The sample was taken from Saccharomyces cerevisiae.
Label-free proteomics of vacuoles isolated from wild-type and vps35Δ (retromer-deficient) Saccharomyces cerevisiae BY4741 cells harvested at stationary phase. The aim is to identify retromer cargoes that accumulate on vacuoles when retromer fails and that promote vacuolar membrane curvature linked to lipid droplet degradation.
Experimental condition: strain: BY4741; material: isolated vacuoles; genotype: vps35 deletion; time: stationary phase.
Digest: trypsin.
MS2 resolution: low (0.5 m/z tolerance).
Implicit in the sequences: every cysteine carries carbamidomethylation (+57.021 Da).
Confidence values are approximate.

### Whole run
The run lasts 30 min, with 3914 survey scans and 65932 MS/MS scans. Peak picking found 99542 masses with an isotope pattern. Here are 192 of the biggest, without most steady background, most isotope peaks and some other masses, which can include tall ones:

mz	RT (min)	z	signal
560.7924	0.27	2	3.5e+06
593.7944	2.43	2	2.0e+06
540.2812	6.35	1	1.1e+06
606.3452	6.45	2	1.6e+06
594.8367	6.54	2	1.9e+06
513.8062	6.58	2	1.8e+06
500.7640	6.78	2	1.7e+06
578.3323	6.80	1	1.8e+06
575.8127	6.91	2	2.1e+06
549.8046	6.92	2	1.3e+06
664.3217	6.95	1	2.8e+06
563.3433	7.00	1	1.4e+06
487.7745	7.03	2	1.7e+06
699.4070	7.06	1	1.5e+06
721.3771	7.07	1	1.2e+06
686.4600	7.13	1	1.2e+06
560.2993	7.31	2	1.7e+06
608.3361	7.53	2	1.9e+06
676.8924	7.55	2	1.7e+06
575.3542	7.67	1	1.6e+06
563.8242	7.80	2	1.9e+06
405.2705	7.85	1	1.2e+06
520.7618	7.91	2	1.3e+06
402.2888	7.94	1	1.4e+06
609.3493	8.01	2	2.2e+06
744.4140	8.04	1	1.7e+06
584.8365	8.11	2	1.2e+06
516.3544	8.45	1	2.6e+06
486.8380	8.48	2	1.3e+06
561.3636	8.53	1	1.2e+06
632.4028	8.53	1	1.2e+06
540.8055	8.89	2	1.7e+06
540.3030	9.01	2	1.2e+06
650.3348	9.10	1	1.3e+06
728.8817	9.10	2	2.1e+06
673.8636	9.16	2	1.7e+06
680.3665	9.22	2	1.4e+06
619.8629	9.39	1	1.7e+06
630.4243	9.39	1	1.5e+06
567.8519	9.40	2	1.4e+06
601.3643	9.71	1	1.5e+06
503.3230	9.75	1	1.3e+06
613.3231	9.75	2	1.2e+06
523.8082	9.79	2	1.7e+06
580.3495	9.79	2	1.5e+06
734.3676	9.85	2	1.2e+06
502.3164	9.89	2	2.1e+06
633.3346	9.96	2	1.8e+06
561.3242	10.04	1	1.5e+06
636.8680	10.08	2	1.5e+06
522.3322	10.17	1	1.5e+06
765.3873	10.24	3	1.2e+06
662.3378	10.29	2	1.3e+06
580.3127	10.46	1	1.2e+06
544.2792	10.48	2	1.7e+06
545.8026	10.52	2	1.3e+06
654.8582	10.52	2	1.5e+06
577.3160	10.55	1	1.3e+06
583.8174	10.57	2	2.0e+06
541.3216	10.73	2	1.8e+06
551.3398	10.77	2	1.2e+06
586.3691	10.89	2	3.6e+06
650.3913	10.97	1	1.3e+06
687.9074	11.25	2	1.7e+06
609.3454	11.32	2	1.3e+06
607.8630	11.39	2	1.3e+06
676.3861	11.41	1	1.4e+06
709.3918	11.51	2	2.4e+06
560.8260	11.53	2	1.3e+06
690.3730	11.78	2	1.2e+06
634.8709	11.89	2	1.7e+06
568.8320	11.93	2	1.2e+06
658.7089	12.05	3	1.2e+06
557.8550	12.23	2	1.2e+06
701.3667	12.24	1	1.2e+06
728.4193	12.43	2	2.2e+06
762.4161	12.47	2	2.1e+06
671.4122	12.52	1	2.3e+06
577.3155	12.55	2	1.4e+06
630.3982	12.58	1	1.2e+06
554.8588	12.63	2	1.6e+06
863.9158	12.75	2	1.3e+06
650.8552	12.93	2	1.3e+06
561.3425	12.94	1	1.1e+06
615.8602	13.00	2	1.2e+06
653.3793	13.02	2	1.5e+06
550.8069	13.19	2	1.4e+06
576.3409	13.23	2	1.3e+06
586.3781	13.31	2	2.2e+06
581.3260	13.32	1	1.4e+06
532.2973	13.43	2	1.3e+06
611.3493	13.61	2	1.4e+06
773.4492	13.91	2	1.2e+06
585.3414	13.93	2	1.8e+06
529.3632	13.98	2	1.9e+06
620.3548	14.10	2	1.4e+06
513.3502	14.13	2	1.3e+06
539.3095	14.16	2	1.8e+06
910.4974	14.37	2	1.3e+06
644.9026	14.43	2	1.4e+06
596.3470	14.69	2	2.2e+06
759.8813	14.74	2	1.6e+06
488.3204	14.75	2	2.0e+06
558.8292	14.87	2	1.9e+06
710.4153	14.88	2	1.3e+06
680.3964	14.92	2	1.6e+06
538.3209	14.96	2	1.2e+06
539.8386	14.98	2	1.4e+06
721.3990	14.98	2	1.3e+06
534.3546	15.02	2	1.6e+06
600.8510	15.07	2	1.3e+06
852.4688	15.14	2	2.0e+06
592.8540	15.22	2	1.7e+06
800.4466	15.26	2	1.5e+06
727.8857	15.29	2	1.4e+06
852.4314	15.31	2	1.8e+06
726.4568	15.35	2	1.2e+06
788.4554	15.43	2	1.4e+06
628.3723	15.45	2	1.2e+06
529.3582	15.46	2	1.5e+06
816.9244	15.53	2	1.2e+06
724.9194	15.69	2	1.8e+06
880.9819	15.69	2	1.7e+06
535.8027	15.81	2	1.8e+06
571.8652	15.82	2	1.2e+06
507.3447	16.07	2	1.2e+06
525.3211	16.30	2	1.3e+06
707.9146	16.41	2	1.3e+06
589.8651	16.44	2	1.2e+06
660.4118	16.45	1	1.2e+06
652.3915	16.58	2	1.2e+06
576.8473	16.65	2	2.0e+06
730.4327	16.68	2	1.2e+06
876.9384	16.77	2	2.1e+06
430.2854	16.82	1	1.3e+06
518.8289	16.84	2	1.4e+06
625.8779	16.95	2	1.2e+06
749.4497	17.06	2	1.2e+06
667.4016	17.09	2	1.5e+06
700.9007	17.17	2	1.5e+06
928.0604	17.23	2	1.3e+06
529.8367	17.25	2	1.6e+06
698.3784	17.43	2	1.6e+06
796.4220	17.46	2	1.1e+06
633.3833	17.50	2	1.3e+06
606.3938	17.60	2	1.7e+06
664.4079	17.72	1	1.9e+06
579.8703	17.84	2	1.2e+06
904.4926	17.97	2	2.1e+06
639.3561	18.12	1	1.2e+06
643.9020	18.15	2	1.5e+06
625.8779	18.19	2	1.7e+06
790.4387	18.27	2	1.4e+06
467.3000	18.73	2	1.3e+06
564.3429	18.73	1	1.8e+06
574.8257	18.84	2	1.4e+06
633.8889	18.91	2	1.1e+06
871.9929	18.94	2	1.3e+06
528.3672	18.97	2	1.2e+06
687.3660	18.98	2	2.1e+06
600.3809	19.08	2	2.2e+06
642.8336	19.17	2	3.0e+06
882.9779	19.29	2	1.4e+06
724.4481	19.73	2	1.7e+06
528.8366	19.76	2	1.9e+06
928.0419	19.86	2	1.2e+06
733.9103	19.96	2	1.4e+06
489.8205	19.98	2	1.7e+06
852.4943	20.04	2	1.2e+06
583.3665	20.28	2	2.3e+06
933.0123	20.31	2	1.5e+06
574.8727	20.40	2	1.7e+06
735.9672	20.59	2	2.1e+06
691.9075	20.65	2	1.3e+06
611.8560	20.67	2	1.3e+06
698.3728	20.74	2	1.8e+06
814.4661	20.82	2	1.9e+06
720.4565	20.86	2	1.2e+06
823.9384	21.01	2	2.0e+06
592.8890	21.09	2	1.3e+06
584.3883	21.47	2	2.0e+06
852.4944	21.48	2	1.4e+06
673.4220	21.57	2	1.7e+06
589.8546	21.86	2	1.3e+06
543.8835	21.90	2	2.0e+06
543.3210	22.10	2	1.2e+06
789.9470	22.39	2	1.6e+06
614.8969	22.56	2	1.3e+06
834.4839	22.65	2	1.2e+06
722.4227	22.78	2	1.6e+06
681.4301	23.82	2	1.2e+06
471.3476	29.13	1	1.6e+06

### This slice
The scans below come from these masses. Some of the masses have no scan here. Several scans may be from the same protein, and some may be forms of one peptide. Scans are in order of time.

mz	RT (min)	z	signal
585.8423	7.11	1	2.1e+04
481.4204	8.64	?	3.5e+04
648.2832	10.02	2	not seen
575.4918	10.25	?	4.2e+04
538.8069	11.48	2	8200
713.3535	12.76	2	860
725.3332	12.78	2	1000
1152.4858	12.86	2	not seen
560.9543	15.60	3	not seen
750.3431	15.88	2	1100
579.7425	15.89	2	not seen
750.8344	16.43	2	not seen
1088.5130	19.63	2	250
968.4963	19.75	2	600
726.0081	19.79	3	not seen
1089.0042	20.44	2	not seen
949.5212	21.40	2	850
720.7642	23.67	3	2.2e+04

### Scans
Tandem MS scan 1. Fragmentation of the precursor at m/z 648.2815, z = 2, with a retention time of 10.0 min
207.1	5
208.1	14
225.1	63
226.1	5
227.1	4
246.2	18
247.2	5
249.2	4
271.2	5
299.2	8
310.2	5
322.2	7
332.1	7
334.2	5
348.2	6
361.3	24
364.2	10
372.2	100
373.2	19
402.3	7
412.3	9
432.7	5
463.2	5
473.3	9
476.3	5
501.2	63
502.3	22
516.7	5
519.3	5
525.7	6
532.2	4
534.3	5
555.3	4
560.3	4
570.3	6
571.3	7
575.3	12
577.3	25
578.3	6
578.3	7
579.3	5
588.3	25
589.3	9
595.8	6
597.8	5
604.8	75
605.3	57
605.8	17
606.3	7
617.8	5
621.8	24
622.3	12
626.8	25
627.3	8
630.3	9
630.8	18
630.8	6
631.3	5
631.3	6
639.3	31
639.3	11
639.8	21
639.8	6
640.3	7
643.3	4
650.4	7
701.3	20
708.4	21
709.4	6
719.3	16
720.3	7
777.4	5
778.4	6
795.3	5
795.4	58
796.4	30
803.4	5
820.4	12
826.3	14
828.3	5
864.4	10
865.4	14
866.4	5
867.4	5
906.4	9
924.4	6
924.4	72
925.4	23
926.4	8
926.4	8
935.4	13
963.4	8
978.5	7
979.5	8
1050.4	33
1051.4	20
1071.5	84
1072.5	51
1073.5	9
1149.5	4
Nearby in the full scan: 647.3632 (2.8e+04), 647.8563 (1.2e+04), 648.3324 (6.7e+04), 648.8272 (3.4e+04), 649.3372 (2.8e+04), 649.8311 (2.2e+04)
Annotated peaks: no assignments
Best candidate: unidentified

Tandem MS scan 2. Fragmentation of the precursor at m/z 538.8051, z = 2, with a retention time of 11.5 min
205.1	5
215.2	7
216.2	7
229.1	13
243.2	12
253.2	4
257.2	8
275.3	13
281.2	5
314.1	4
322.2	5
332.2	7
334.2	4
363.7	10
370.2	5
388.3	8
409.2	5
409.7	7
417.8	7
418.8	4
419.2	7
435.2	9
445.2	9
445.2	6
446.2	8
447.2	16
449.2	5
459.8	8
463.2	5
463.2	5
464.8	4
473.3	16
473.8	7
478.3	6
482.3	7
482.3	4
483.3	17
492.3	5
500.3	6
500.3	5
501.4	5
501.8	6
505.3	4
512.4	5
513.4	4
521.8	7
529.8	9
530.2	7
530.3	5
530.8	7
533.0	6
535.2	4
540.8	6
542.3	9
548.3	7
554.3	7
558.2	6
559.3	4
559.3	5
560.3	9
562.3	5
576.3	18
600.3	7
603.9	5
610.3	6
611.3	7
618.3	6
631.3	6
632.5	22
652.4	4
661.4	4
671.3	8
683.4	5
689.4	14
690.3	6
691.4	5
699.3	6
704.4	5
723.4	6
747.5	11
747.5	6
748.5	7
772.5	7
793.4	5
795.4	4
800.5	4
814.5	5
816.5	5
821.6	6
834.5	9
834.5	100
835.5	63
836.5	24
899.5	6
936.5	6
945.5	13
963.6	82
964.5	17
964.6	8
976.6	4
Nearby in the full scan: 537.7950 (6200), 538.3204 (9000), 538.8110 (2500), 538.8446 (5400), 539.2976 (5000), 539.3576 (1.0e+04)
Annotated peaks: 275.3 -> y2, 388.3 -> y3, 632.5 -> y5, 747.5 -> y6, 834.5 -> y7, 963.6 -> y8, 243.2 -> b2, 445.2 -> b4, 576.3 -> b5, 689.4 -> b6, 257.2 -> y2-H2O, 816.5 -> y7-H2O, 945.5 -> y8-H2O, 473.3 -> y8-H2O++, 558.2 -> b5-H2O, 671.3 -> b6-H2O, 215.2 -> a2, 529.8 -> precursor-H2O++, 690.3 -> b6 isotope, 835.5 -> y7 isotope, 964.5 -> y8 isotope
Best candidate: IESDMLIKK (99%)
Source protein: Putative Xaa-Pro aminopeptidase FRA1 (FRA1, Q07825)

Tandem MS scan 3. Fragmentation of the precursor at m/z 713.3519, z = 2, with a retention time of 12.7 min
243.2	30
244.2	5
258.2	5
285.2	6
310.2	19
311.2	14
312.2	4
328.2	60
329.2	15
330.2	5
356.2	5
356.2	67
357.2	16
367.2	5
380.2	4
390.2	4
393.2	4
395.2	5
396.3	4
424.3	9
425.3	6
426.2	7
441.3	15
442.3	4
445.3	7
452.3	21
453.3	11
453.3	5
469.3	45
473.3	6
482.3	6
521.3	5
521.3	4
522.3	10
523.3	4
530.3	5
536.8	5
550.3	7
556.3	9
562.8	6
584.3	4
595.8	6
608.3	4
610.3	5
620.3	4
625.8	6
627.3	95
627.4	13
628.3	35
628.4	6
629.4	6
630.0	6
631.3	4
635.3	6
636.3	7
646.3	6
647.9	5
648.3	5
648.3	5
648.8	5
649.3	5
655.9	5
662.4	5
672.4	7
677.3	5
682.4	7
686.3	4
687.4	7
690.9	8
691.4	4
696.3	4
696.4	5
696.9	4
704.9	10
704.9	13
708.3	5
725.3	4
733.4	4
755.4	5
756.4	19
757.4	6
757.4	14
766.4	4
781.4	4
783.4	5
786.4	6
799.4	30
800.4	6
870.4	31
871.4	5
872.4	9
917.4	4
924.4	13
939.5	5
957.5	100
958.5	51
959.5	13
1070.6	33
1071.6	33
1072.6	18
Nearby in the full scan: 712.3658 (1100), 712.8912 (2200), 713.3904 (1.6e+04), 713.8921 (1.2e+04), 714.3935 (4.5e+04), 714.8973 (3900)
Annotated peaks: 310.2 -> y2, 473.3 -> y3, 530.3 -> y4, 627.3 -> y5, 756.4 -> y6, 870.4 -> y7, 957.5 -> y8, 1070.6 -> y9, 243.2 -> b3, 356.2 -> b4, 469.3 -> b5, 556.3 -> b6, 799.4 -> b8, 610.3 -> y5-NH3, 939.5 -> y8-H2O, 452.3 -> b5-NH3, 781.4 -> b8-H2O, 328.2 -> a4, 441.3 -> a5, 357.2 -> b4 isotope, 757.4 -> y6 isotope, 800.4 -> b8 isotope, 871.4 -> y7 isotope, 958.5 -> y8 isotope
Best candidate: AGNIISNEPGYYK (99%)
Source protein: Putative Xaa-Pro aminopeptidase FRA1 (FRA1, Q07825)

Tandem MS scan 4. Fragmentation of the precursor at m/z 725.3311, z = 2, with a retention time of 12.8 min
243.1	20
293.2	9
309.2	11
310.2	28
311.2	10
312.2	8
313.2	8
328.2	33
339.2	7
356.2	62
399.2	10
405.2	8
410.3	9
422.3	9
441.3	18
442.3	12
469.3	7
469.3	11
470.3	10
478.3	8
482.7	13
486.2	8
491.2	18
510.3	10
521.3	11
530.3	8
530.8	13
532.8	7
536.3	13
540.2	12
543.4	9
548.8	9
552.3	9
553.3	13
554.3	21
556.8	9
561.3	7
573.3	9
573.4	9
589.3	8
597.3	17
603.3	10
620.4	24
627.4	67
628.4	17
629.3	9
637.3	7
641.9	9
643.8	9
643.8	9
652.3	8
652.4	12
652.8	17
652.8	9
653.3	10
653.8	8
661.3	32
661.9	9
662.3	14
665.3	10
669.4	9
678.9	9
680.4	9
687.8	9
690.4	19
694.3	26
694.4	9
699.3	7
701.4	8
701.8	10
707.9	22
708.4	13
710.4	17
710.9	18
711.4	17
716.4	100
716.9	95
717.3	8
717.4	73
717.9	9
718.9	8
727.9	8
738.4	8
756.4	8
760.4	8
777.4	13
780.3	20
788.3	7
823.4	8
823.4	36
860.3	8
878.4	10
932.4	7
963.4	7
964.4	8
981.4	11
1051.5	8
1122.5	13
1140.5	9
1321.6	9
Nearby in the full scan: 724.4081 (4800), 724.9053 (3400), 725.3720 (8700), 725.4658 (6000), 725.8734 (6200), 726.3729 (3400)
Against scan 3, this peptide measures about 23.96 Da heavier. Shared peaks include scan 3's b3, b4, b5, y2, y4 and y5. Moved by the same mass: that scan's b8 to 823.4, y6 to 780.3, y8 to 981.4.
Annotated peaks: 310.2 -> y2, 530.3 -> y4, 627.4 -> y5, 780.3 -> y6, 981.4 -> y8, 491.2 -> y8++, 1321.6 -> y11, 661.3 -> y11++, 243.1 -> b3, 356.2 -> b4, 469.3 -> b5, 823.4 -> b8, 1140.5 -> b11, 963.4 -> y8-H2O, 964.4 -> y8-NH3, 339.2 -> b4-NH3, 1122.5 -> b11-H2O, 328.2 -> a4, 441.3 -> a5, 652.4 -> b7-H2O or y11-H2O++, 716.4 -> precursor-H2O++, 628.4 -> y5 isotope
Best candidate: AGNIISNEPGYYK + an aluminium ion in place of three protons (+23.958 Da) (site open) (90%)
Source protein: Putative Xaa-Pro aminopeptidase FRA1 (FRA1, Q07825)

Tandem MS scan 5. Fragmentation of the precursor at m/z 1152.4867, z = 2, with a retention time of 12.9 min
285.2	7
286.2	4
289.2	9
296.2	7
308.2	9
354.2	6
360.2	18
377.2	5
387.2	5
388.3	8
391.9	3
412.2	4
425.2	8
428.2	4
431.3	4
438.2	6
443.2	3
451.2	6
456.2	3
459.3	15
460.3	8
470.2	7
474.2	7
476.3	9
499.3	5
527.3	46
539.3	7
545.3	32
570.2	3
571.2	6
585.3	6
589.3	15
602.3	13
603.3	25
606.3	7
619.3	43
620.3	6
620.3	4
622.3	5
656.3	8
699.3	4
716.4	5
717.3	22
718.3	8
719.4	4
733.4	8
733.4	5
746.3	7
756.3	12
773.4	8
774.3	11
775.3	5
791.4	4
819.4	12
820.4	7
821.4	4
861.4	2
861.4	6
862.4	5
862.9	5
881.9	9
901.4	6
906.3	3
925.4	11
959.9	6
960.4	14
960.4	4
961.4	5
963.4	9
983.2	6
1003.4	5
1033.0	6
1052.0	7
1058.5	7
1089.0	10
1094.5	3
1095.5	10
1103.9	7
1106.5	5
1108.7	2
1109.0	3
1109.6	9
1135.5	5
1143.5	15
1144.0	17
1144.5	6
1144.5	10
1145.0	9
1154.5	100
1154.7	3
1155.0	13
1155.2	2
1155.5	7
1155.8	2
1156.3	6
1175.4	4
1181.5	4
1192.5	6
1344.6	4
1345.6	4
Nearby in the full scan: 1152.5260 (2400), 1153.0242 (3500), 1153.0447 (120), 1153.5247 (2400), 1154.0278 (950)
Annotated peaks: 289.2 -> y2, 388.3 -> y3, 459.3 -> y4, 619.3 -> y5, 819.4 -> y7, 1094.5 -> y9, 1181.5 -> y10, 1344.6 -> y11, 387.2 -> b6, 474.2 -> b7, 545.3 -> b8, 602.3 -> b9, 717.3 -> b10, 774.3 -> b11, 861.4 -> b12, 960.4 -> b13, 456.2 -> b7-H2O, 527.3 -> b8-H2O, 699.3 -> b10-H2O, 756.3 -> b11-H2O, 1106.5 -> b14-NH3, 1192.5 -> b15-H2O, 746.3 -> a11, 1095.5 -> a14, 1143.5 -> precursor-H2O++, 620.3 -> y5 isotope, 718.3 -> b10 isotope, 775.3 -> b11 isotope, 820.4 -> y7 isotope, 1345.6 -> y11 isotope
Best candidate: GAGGGSSAGN[+0.9840]GSVYSCDSLCAVNR (90%)
Source protein: Putative Xaa-Pro aminopeptidase FRA1 (FRA1, Q07825)

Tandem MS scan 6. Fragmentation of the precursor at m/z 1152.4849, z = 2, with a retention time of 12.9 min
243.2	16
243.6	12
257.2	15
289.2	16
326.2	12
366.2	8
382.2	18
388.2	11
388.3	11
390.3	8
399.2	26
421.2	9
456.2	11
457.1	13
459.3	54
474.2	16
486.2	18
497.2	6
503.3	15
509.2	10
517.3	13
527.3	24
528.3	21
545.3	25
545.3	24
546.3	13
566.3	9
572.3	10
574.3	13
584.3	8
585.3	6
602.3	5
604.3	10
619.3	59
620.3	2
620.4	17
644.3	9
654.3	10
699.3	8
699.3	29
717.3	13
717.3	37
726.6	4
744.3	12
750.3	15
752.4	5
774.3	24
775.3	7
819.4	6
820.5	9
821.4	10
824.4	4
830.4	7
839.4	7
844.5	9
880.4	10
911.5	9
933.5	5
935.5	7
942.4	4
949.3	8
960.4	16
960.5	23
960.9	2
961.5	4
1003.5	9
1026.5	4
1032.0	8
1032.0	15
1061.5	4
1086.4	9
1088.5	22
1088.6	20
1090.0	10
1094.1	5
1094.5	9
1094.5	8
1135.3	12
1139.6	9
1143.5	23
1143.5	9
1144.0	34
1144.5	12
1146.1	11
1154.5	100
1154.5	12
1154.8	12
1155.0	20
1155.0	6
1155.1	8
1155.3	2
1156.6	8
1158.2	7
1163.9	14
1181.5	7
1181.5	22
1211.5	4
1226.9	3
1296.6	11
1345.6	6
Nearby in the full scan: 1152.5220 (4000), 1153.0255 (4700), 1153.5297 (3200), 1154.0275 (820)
Same precursor as scan 5 and at about the same time. Recurring here: scan 5's b13, y2, y3, y4, y5, y7, y9 and y10.
Annotated peaks: 289.2 -> y2, 388.2 -> y3, 459.3 -> y4, 619.3 -> y5, 819.4 -> y7, 1094.5 -> y9, 1181.5 -> y10, 880.4 -> y16++, 1088.5 -> y22++, 243.2 -> b4, 474.2 -> b7, 545.3 -> b8, 717.3 -> b10, 774.3 -> b11, 960.5 -> b13, 456.2 -> b7-H2O, 527.3 -> b8-H2O, 584.3 -> b9-H2O, 699.3 -> b10-H2O, 942.4 -> b13-H2O, 517.3 -> a8, 574.3 -> a9, 1143.5 -> precursor-H2O++, 620.3 -> y5 isotope, 775.3 -> b11 isotope
Best candidate: GAGGGSSAGN[+0.9840]GSVYSCDSLCAVNR (98%)
Source protein: Putative Xaa-Pro aminopeptidase FRA1 (FRA1, Q07825)

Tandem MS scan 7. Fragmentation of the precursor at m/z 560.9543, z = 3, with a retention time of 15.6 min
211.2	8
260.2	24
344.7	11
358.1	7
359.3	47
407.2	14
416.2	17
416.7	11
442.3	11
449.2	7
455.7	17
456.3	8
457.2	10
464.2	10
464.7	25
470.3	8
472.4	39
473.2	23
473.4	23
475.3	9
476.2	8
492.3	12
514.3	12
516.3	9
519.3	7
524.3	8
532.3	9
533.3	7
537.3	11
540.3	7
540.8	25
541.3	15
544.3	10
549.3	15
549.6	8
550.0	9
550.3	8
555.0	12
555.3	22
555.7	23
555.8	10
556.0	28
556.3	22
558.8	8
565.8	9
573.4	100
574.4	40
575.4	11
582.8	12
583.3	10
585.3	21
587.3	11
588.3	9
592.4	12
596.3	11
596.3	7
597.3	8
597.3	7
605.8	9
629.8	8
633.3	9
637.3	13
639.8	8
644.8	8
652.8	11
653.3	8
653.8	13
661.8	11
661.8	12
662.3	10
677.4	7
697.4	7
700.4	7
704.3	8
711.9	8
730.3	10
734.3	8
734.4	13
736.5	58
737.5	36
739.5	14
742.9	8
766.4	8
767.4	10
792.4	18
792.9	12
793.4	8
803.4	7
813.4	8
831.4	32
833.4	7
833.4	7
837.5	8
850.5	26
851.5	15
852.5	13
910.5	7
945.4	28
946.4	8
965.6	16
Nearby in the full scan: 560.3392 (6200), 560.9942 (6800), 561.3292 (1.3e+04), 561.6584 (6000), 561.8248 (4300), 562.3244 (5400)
Annotated peaks: 260.2 -> y2, 359.3 -> y3, 472.4 -> y4, 573.4 -> y5, 736.5 -> y6, 850.5 -> y7, 965.6 -> y8, 792.4 -> y13++, 456.3 -> b4, 585.3 -> b5, 831.4 -> b7, 416.2 -> b7++, 945.4 -> b8, 661.8 -> b11++, 813.4 -> b7-H2O, 596.3 -> b10-H2O++, 574.4 -> y5 isotope, 737.5 -> y6 isotope, 851.5 -> y7 isotope, 946.4 -> b8 isotope
Best candidate: PTKEEMDNYTLVLK (99%)
Source protein: Putative Xaa-Pro aminopeptidase FRA1 (FRA1, Q07825)

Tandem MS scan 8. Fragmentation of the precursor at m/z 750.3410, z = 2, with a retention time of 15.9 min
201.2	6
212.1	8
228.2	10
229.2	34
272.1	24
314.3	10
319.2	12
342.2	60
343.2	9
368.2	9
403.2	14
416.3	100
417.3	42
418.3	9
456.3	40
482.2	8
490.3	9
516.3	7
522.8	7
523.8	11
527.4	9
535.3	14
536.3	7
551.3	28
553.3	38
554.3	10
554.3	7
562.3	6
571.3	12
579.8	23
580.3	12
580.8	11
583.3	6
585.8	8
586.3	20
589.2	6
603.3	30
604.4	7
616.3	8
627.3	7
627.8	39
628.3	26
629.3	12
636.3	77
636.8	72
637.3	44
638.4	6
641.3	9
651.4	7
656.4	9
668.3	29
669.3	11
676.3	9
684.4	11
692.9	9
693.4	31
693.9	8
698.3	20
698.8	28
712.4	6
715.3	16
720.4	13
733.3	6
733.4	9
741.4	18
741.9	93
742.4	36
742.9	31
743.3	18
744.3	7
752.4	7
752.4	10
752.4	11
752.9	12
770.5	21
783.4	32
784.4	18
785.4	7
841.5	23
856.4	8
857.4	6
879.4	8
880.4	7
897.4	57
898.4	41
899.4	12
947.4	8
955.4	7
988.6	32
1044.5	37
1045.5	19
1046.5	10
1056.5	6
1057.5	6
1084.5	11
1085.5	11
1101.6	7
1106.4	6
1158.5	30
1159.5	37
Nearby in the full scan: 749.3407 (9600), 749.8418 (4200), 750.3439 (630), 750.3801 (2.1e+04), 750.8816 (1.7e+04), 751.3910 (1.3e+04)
Annotated peaks: 319.2 -> y3, 416.3 -> y4, 553.3 -> y5, 668.3 -> y6, 783.4 -> y7, 897.4 -> y8, 1044.5 -> y9, 522.8 -> y9++, 1158.5 -> y10, 579.8 -> y10++, 636.3 -> y11++, 692.9 -> y12++, 229.2 -> b2, 342.2 -> b3, 456.3 -> b4, 603.3 -> b5, 947.4 -> b8, 1084.5 -> b9, 535.3 -> y5-H2O, 651.4 -> y6-NH3, 879.4 -> y8-H2O, 627.3 -> y11-H2O++, 212.1 -> b2-NH3, 586.3 -> b5-NH3, 201.2 -> a2, 314.3 -> a3, 1056.5 -> a9, 741.4 -> precursor-H2O++, 554.3 -> y5 isotope, 604.4 -> b5 isotope, 669.3 -> y6 isotope, 784.4 -> y7 isotope, 898.4 -> y8 isotope, 1045.5 -> y9 isotope
Best candidate: DLLNFNDDHPDGK (99%)
Source protein: Putative Xaa-Pro aminopeptidase FRA1 (FRA1, Q07825)

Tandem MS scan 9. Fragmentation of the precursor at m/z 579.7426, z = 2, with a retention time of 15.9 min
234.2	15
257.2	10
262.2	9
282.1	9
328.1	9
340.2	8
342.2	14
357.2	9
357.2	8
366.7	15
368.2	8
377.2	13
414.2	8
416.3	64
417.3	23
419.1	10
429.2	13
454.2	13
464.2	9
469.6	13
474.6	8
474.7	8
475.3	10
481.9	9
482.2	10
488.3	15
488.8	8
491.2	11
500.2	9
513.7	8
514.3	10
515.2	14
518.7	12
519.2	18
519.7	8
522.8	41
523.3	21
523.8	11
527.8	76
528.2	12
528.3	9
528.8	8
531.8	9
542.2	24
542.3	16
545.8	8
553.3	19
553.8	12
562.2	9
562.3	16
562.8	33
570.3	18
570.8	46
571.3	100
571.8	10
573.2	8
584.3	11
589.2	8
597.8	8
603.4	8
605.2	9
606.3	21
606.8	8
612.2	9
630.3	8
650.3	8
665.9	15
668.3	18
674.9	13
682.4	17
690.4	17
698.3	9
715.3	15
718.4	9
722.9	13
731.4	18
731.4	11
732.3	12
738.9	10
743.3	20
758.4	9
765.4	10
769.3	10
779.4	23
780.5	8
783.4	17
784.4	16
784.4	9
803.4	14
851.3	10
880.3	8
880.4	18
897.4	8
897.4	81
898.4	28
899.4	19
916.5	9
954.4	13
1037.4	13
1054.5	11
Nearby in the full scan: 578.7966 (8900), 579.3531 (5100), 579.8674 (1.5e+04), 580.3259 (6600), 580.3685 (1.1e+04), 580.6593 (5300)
Against scan 8, the neutral mass is about 341.20 Da lighter. Shared peaks include scan 8's y4, y5, y6, y7, y8 and y9++. Moved by the same mass: scan 8's b5 to 262.2 (b2 here), b8 to 606.3 (b5 here), b9 to 743.3 (b6 here).
Annotated peaks: 416.3 -> y4, 553.3 -> y5, 668.3 -> y6, 783.4 -> y7, 897.4 -> y8, 522.8 -> y9++, 262.2 -> b2, 491.2 -> b4, 606.3 -> b5, 743.3 -> b6, 650.3 -> y6-H2O, 765.4 -> y7-H2O, 880.4 -> y8-NH3, 513.7 -> y9-H2O++, 589.2 -> b5-NH3, 234.2 -> a2, 570.8 -> precursor-H2O++, 417.3 -> y4 isotope, 898.4 -> y8 isotope
Best candidate: NFNDDHPDGK (99%)
Source protein: Putative Xaa-Pro aminopeptidase FRA1 (FRA1, Q07825)

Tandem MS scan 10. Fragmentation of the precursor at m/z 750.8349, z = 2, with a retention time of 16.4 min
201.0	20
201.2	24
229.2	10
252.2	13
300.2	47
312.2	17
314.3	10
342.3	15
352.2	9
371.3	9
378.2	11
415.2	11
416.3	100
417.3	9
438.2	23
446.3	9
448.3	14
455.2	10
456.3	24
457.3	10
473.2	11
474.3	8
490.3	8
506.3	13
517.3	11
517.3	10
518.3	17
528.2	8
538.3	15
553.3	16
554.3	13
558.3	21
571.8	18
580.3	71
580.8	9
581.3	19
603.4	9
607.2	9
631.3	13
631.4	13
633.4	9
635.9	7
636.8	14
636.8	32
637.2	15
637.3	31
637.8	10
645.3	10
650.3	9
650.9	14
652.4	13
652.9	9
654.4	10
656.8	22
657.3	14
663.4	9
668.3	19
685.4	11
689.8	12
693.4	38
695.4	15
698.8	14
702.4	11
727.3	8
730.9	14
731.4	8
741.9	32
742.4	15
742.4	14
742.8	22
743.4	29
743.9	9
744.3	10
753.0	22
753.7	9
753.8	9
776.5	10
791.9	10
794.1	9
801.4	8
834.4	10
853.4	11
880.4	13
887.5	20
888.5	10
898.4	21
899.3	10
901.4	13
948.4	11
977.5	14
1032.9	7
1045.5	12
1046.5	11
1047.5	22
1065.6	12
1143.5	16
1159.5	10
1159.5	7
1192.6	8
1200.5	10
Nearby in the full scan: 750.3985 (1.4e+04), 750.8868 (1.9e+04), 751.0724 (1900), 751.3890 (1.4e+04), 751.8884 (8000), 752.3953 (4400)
Compared with scan 8, the neutral mass is about 0.99 Da heavier. Recurring here: scan 8's b4, b5, y4, y5, y6, y10++, y11++ and y12++.
Annotated peaks: 416.3 -> y4, 553.3 -> y5, 668.3 -> y6, 898.4 -> y8, 1045.5 -> y9, 1159.5 -> y10, 580.3 -> y10++, 636.8 -> y11++, 693.4 -> y12++, 229.2 -> b2, 342.3 -> b3, 456.3 -> b4, 603.4 -> b5, 948.4 -> b8, 438.2 -> b4-H2O, 201.2 -> a2, 314.3 -> a3, 741.9 -> precursor-H2O++, 417.3 -> y4 isotope, 457.3 -> b4 isotope, 899.3 -> y8 isotope
Best candidate: DLLNFN[+0.9840]DDHPDGK (95%)
Source protein: Putative Xaa-Pro aminopeptidase FRA1 (FRA1, Q07825)

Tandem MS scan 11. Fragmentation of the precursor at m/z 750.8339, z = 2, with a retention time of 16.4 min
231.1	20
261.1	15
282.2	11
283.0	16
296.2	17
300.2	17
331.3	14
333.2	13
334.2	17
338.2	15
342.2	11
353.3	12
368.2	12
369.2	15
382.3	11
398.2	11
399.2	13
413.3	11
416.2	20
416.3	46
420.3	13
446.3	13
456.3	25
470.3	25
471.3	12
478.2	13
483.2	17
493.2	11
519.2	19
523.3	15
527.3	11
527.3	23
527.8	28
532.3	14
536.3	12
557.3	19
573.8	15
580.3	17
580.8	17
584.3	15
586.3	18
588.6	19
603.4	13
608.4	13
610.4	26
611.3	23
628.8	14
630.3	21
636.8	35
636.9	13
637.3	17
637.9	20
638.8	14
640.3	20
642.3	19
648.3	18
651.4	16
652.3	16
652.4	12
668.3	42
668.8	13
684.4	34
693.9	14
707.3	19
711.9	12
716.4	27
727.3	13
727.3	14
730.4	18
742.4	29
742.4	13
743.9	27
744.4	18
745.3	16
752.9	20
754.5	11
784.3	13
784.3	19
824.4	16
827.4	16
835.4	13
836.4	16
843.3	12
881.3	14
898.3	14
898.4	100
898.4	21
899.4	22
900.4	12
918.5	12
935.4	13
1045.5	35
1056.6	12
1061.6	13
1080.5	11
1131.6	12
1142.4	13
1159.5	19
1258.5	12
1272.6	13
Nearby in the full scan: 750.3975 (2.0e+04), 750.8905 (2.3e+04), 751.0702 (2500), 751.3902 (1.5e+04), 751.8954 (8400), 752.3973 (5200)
Annotated peaks: 416.3 -> y4, 668.3 -> y6, 898.4 -> y8, 1045.5 -> y9, 523.3 -> y9++, 1159.5 -> y10, 580.3 -> y10++, 1272.6 -> y11, 636.8 -> y11++, 342.2 -> b3, 456.3 -> b4, 603.4 -> b5, 398.2 -> y4-H2O, 399.2 -> y4-NH3, 536.3 -> y5-NH3, 881.3 -> y8-NH3, 1142.4 -> y10-NH3, 684.4 -> y12-H2O++, 586.3 -> b5-NH3
Best candidate: DLLNFN[+0.9840]DDHPDGK (45%); something unlisted (55%)
Source protein: Putative Xaa-Pro aminopeptidase FRA1 (FRA1, Q07825), if the peptide is right

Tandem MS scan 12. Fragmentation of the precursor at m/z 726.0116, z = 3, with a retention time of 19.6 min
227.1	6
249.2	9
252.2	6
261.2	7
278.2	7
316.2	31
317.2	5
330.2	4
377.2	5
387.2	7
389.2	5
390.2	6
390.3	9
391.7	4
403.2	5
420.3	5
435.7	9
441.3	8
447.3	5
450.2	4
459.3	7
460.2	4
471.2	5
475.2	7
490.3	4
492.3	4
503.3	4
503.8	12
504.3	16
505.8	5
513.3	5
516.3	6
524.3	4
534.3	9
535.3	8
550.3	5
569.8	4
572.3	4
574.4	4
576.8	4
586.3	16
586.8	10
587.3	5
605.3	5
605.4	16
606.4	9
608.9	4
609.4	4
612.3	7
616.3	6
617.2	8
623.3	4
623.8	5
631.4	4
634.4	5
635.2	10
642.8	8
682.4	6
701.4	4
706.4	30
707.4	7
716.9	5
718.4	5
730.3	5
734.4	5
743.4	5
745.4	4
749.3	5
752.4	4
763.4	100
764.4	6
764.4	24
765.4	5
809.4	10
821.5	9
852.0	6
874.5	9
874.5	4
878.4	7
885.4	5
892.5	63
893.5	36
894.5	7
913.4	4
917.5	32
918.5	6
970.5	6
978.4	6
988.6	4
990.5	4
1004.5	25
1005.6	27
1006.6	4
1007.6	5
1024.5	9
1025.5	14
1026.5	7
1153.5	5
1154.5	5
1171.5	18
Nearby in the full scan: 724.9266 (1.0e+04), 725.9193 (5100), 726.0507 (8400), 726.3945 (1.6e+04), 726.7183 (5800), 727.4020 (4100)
Annotated peaks: 389.2 -> y3, 504.3 -> y4, 605.4 -> y5, 706.4 -> y6, 763.4 -> y7, 892.5 -> y8, 1005.6 -> y9, 503.3 -> y9++, 576.8 -> y10++, 390.3 -> b3, 550.3 -> b4, 752.4 -> b6, 809.4 -> b7, 1024.5 -> b9, 1171.5 -> b10, 586.3 -> b10++, 745.4 -> y7-H2O, 874.5 -> y8-H2O, 734.4 -> b6-H2O, 878.4 -> b8-H2O, 1153.5 -> b10-H2O, 249.2 -> a2, 764.4 -> y7 isotope, 893.5 -> y8 isotope, 1006.6 -> y9 isotope
Best candidate: IYLCDSGSQFLEGTTDITR (99%)
Source protein: Putative Xaa-Pro aminopeptidase FRA1 (FRA1, Q07825)

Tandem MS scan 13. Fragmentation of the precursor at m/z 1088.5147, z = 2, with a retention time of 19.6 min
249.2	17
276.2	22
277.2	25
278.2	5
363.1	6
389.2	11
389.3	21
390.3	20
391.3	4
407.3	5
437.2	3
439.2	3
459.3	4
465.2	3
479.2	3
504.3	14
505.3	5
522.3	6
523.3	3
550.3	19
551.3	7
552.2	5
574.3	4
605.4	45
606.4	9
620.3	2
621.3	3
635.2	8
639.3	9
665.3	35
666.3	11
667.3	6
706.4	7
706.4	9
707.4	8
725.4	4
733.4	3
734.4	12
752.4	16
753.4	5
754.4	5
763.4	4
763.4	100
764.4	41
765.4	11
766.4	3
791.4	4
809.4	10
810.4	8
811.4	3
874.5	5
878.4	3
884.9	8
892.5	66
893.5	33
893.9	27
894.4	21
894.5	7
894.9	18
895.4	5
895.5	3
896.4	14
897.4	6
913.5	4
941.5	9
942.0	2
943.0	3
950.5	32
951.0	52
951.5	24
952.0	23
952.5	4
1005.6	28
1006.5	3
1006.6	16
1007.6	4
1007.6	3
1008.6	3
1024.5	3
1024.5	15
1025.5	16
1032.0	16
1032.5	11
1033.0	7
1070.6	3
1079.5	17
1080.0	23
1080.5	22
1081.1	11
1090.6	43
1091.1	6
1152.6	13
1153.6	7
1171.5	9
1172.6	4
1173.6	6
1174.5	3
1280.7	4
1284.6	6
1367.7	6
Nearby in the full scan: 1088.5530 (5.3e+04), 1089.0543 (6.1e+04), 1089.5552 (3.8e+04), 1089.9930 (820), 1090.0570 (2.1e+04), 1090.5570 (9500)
The same neutral mass as scan 12, in a different charge state and at about the same time. Recurring here: scan 12's b10, y3, y4, y5, y6, y7, y8 and y9.
Annotated peaks: 276.2 -> y2, 389.3 -> y3, 504.3 -> y4, 605.4 -> y5, 706.4 -> y6, 763.4 -> y7, 892.5 -> y8, 1005.6 -> y9, 1152.6 -> y10, 1280.7 -> y11, 1367.7 -> y12, 893.9 -> y16++, 950.5 -> y17++, 1032.0 -> y18++, 277.2 -> b2, 390.3 -> b3, 550.3 -> b4, 665.3 -> b5, 752.4 -> b6, 809.4 -> b7, 896.4 -> b8, 1024.5 -> b9, 1171.5 -> b10, 1284.6 -> b11, 874.5 -> y8-H2O, 941.5 -> y17-H2O++, 734.4 -> b6-H2O, 791.4 -> b7-H2O, 878.4 -> b8-H2O, 249.2 -> a2, 522.3 -> a4, 1079.5 -> precursor-H2O++, 391.3 -> b3 isotope, 505.3 -> y4 isotope, 551.3 -> b4 isotope, 606.4 -> y5 isotope, 666.3 -> b5 isotope, 753.4 -> b6 isotope, 764.4 -> y7 isotope, 893.5 -> y8 isotope, 897.4 -> b8 isotope, 1172.6 -> b10 isotope
Best candidate: IYLCDSGSQFLEGTTDITR (99%)
Source protein: Putative Xaa-Pro aminopeptidase FRA1 (FRA1, Q07825)

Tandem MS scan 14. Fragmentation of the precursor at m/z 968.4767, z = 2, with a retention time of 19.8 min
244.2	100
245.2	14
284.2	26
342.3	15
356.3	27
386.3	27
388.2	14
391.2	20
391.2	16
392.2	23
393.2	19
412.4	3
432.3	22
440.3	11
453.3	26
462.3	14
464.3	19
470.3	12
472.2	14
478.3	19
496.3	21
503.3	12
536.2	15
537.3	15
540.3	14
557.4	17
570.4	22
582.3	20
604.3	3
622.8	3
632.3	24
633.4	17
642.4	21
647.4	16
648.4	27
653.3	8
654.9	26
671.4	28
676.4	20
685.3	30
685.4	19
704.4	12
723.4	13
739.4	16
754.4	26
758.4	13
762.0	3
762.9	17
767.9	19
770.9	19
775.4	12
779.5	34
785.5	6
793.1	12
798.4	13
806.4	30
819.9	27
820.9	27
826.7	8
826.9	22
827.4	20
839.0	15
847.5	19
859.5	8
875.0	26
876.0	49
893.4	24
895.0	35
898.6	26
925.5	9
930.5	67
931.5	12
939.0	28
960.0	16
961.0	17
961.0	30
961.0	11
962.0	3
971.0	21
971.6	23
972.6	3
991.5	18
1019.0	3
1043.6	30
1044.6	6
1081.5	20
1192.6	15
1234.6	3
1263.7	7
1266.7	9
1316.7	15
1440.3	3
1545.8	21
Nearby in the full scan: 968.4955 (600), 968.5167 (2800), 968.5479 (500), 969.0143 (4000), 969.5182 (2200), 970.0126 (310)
Annotated peaks: 244.2 -> y2, 391.2 -> y3, 462.3 -> y4, 779.5 -> y7, 893.4 -> y8, 826.9 -> y15++, 284.2 -> b3, 496.3 -> b5, 930.5 -> b9, 1043.6 -> b10, 1545.8 -> b15, 478.3 -> b5-H2O, 676.4 -> b7-H2O, 685.3 -> b13-H2O++, 931.5 -> b9 isotope, 1044.6 -> b10 isotope
Best candidate: GILPDTPHVINDDSAFPQ (99%)
Source protein: DUB-associated factor 1 (DUF1, Q99247)

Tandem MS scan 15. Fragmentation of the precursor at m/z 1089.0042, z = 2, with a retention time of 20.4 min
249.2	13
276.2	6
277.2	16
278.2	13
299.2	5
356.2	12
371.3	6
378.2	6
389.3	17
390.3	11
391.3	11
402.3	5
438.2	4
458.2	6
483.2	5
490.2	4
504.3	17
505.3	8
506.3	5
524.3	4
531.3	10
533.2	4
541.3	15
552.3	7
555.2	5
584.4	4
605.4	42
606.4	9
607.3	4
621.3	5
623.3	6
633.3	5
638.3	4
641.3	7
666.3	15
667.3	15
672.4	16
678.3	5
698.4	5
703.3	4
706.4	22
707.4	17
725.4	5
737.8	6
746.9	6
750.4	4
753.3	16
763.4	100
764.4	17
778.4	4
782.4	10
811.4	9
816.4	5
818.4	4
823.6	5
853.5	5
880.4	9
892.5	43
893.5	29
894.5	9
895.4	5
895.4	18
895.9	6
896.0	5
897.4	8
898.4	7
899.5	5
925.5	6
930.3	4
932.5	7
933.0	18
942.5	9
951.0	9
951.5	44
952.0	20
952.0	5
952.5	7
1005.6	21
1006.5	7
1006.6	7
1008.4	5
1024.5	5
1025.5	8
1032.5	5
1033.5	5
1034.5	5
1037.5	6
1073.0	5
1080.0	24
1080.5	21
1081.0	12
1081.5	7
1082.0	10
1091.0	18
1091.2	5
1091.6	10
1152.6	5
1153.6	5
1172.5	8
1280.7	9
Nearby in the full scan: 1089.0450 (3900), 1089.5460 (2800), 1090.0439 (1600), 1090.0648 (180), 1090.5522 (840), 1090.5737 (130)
Annotated peaks: no assignments
Best candidate: no confident match

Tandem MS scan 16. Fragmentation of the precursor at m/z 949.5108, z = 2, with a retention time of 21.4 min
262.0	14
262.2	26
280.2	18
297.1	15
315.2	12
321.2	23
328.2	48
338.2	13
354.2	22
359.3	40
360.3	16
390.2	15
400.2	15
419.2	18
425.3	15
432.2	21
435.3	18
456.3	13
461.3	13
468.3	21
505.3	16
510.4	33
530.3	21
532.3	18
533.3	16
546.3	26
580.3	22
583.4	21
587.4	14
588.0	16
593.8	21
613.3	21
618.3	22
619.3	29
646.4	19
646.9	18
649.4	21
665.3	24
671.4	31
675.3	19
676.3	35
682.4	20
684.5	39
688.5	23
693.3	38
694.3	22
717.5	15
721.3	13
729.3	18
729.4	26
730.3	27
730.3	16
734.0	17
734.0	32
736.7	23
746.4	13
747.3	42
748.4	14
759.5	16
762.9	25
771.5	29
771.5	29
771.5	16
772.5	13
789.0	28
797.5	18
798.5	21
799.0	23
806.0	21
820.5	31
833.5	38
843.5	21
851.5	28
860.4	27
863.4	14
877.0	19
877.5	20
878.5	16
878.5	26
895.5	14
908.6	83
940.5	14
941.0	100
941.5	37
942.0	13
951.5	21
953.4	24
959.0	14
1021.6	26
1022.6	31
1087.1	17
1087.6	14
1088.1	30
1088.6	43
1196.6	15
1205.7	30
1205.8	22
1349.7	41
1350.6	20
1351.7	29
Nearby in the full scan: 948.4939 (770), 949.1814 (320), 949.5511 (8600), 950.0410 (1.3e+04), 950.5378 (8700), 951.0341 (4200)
Annotated peaks: 359.3 -> y3, 587.4 -> y5, 684.5 -> y6, 771.5 -> y7, 908.6 -> y8, 1021.6 -> y9, 1205.7 -> y11, 734.0 -> y13++, 833.5 -> y15++, 432.2 -> b4, 546.3 -> b5, 693.3 -> b6, 877.5 -> b8, 456.3 -> y4-H2O, 675.3 -> b6-H2O, 676.3 -> b6-NH3, 746.4 -> b7-H2O, 747.3 -> b7-NH3, 860.4 -> b8-NH3, 1196.6 -> b11-H2O, 665.3 -> a6, 940.5 -> precursor-H2O++, 694.3 -> b6 isotope, 748.4 -> b7-NH3 isotope
Best candidate: MTAQNFAIIHSPIDVLK (99%)
Source protein: Putative Xaa-Pro aminopeptidase FRA1 (FRA1, Q07825)

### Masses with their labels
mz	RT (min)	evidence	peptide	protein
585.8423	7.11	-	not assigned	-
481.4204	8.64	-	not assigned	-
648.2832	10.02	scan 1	not assigned	-
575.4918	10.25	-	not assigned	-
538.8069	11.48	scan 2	IESDMLIKK	FRA1
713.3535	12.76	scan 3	AGNIISNEPGYYK	FRA1
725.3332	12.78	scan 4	AGNIISNEPGYYK + an aluminium ion in place of three protons (+23.958 Da) (site open)	FRA1
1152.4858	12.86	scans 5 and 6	GAGGGSSAGN[+0.9840]GSVYSCDSLCAVNR	FRA1
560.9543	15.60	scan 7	PTKEEMDNYTLVLK	FRA1
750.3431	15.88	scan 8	DLLNFNDDHPDGK	FRA1
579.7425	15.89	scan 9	NFNDDHPDGK	FRA1
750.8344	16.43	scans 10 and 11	DLLNFN[+0.9840]DDHPDGK	FRA1
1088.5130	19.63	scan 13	IYLCDSGSQFLEGTTDITR	FRA1
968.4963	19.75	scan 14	GILPDTPHVINDDSAFPQ	DUF1
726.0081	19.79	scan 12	IYLCDSGSQFLEGTTDITR	FRA1
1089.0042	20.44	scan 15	not assigned	-
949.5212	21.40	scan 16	MTAQNFAIIHSPIDVLK	FRA1
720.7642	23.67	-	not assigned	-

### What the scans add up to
- Scans 2, 3, 4, 5, 6, 7, 8, 9, 10, 12, 13 and 16: 8 peptides of Putative Xaa-Pro aminopeptidase FRA1 (FRA1, Q07825). These scans cover residues 78-101, 162-174, 437-453, 547-565, 572-585, 653-665 and 673-681 of its 749 residues. Scan 11 may belong here too.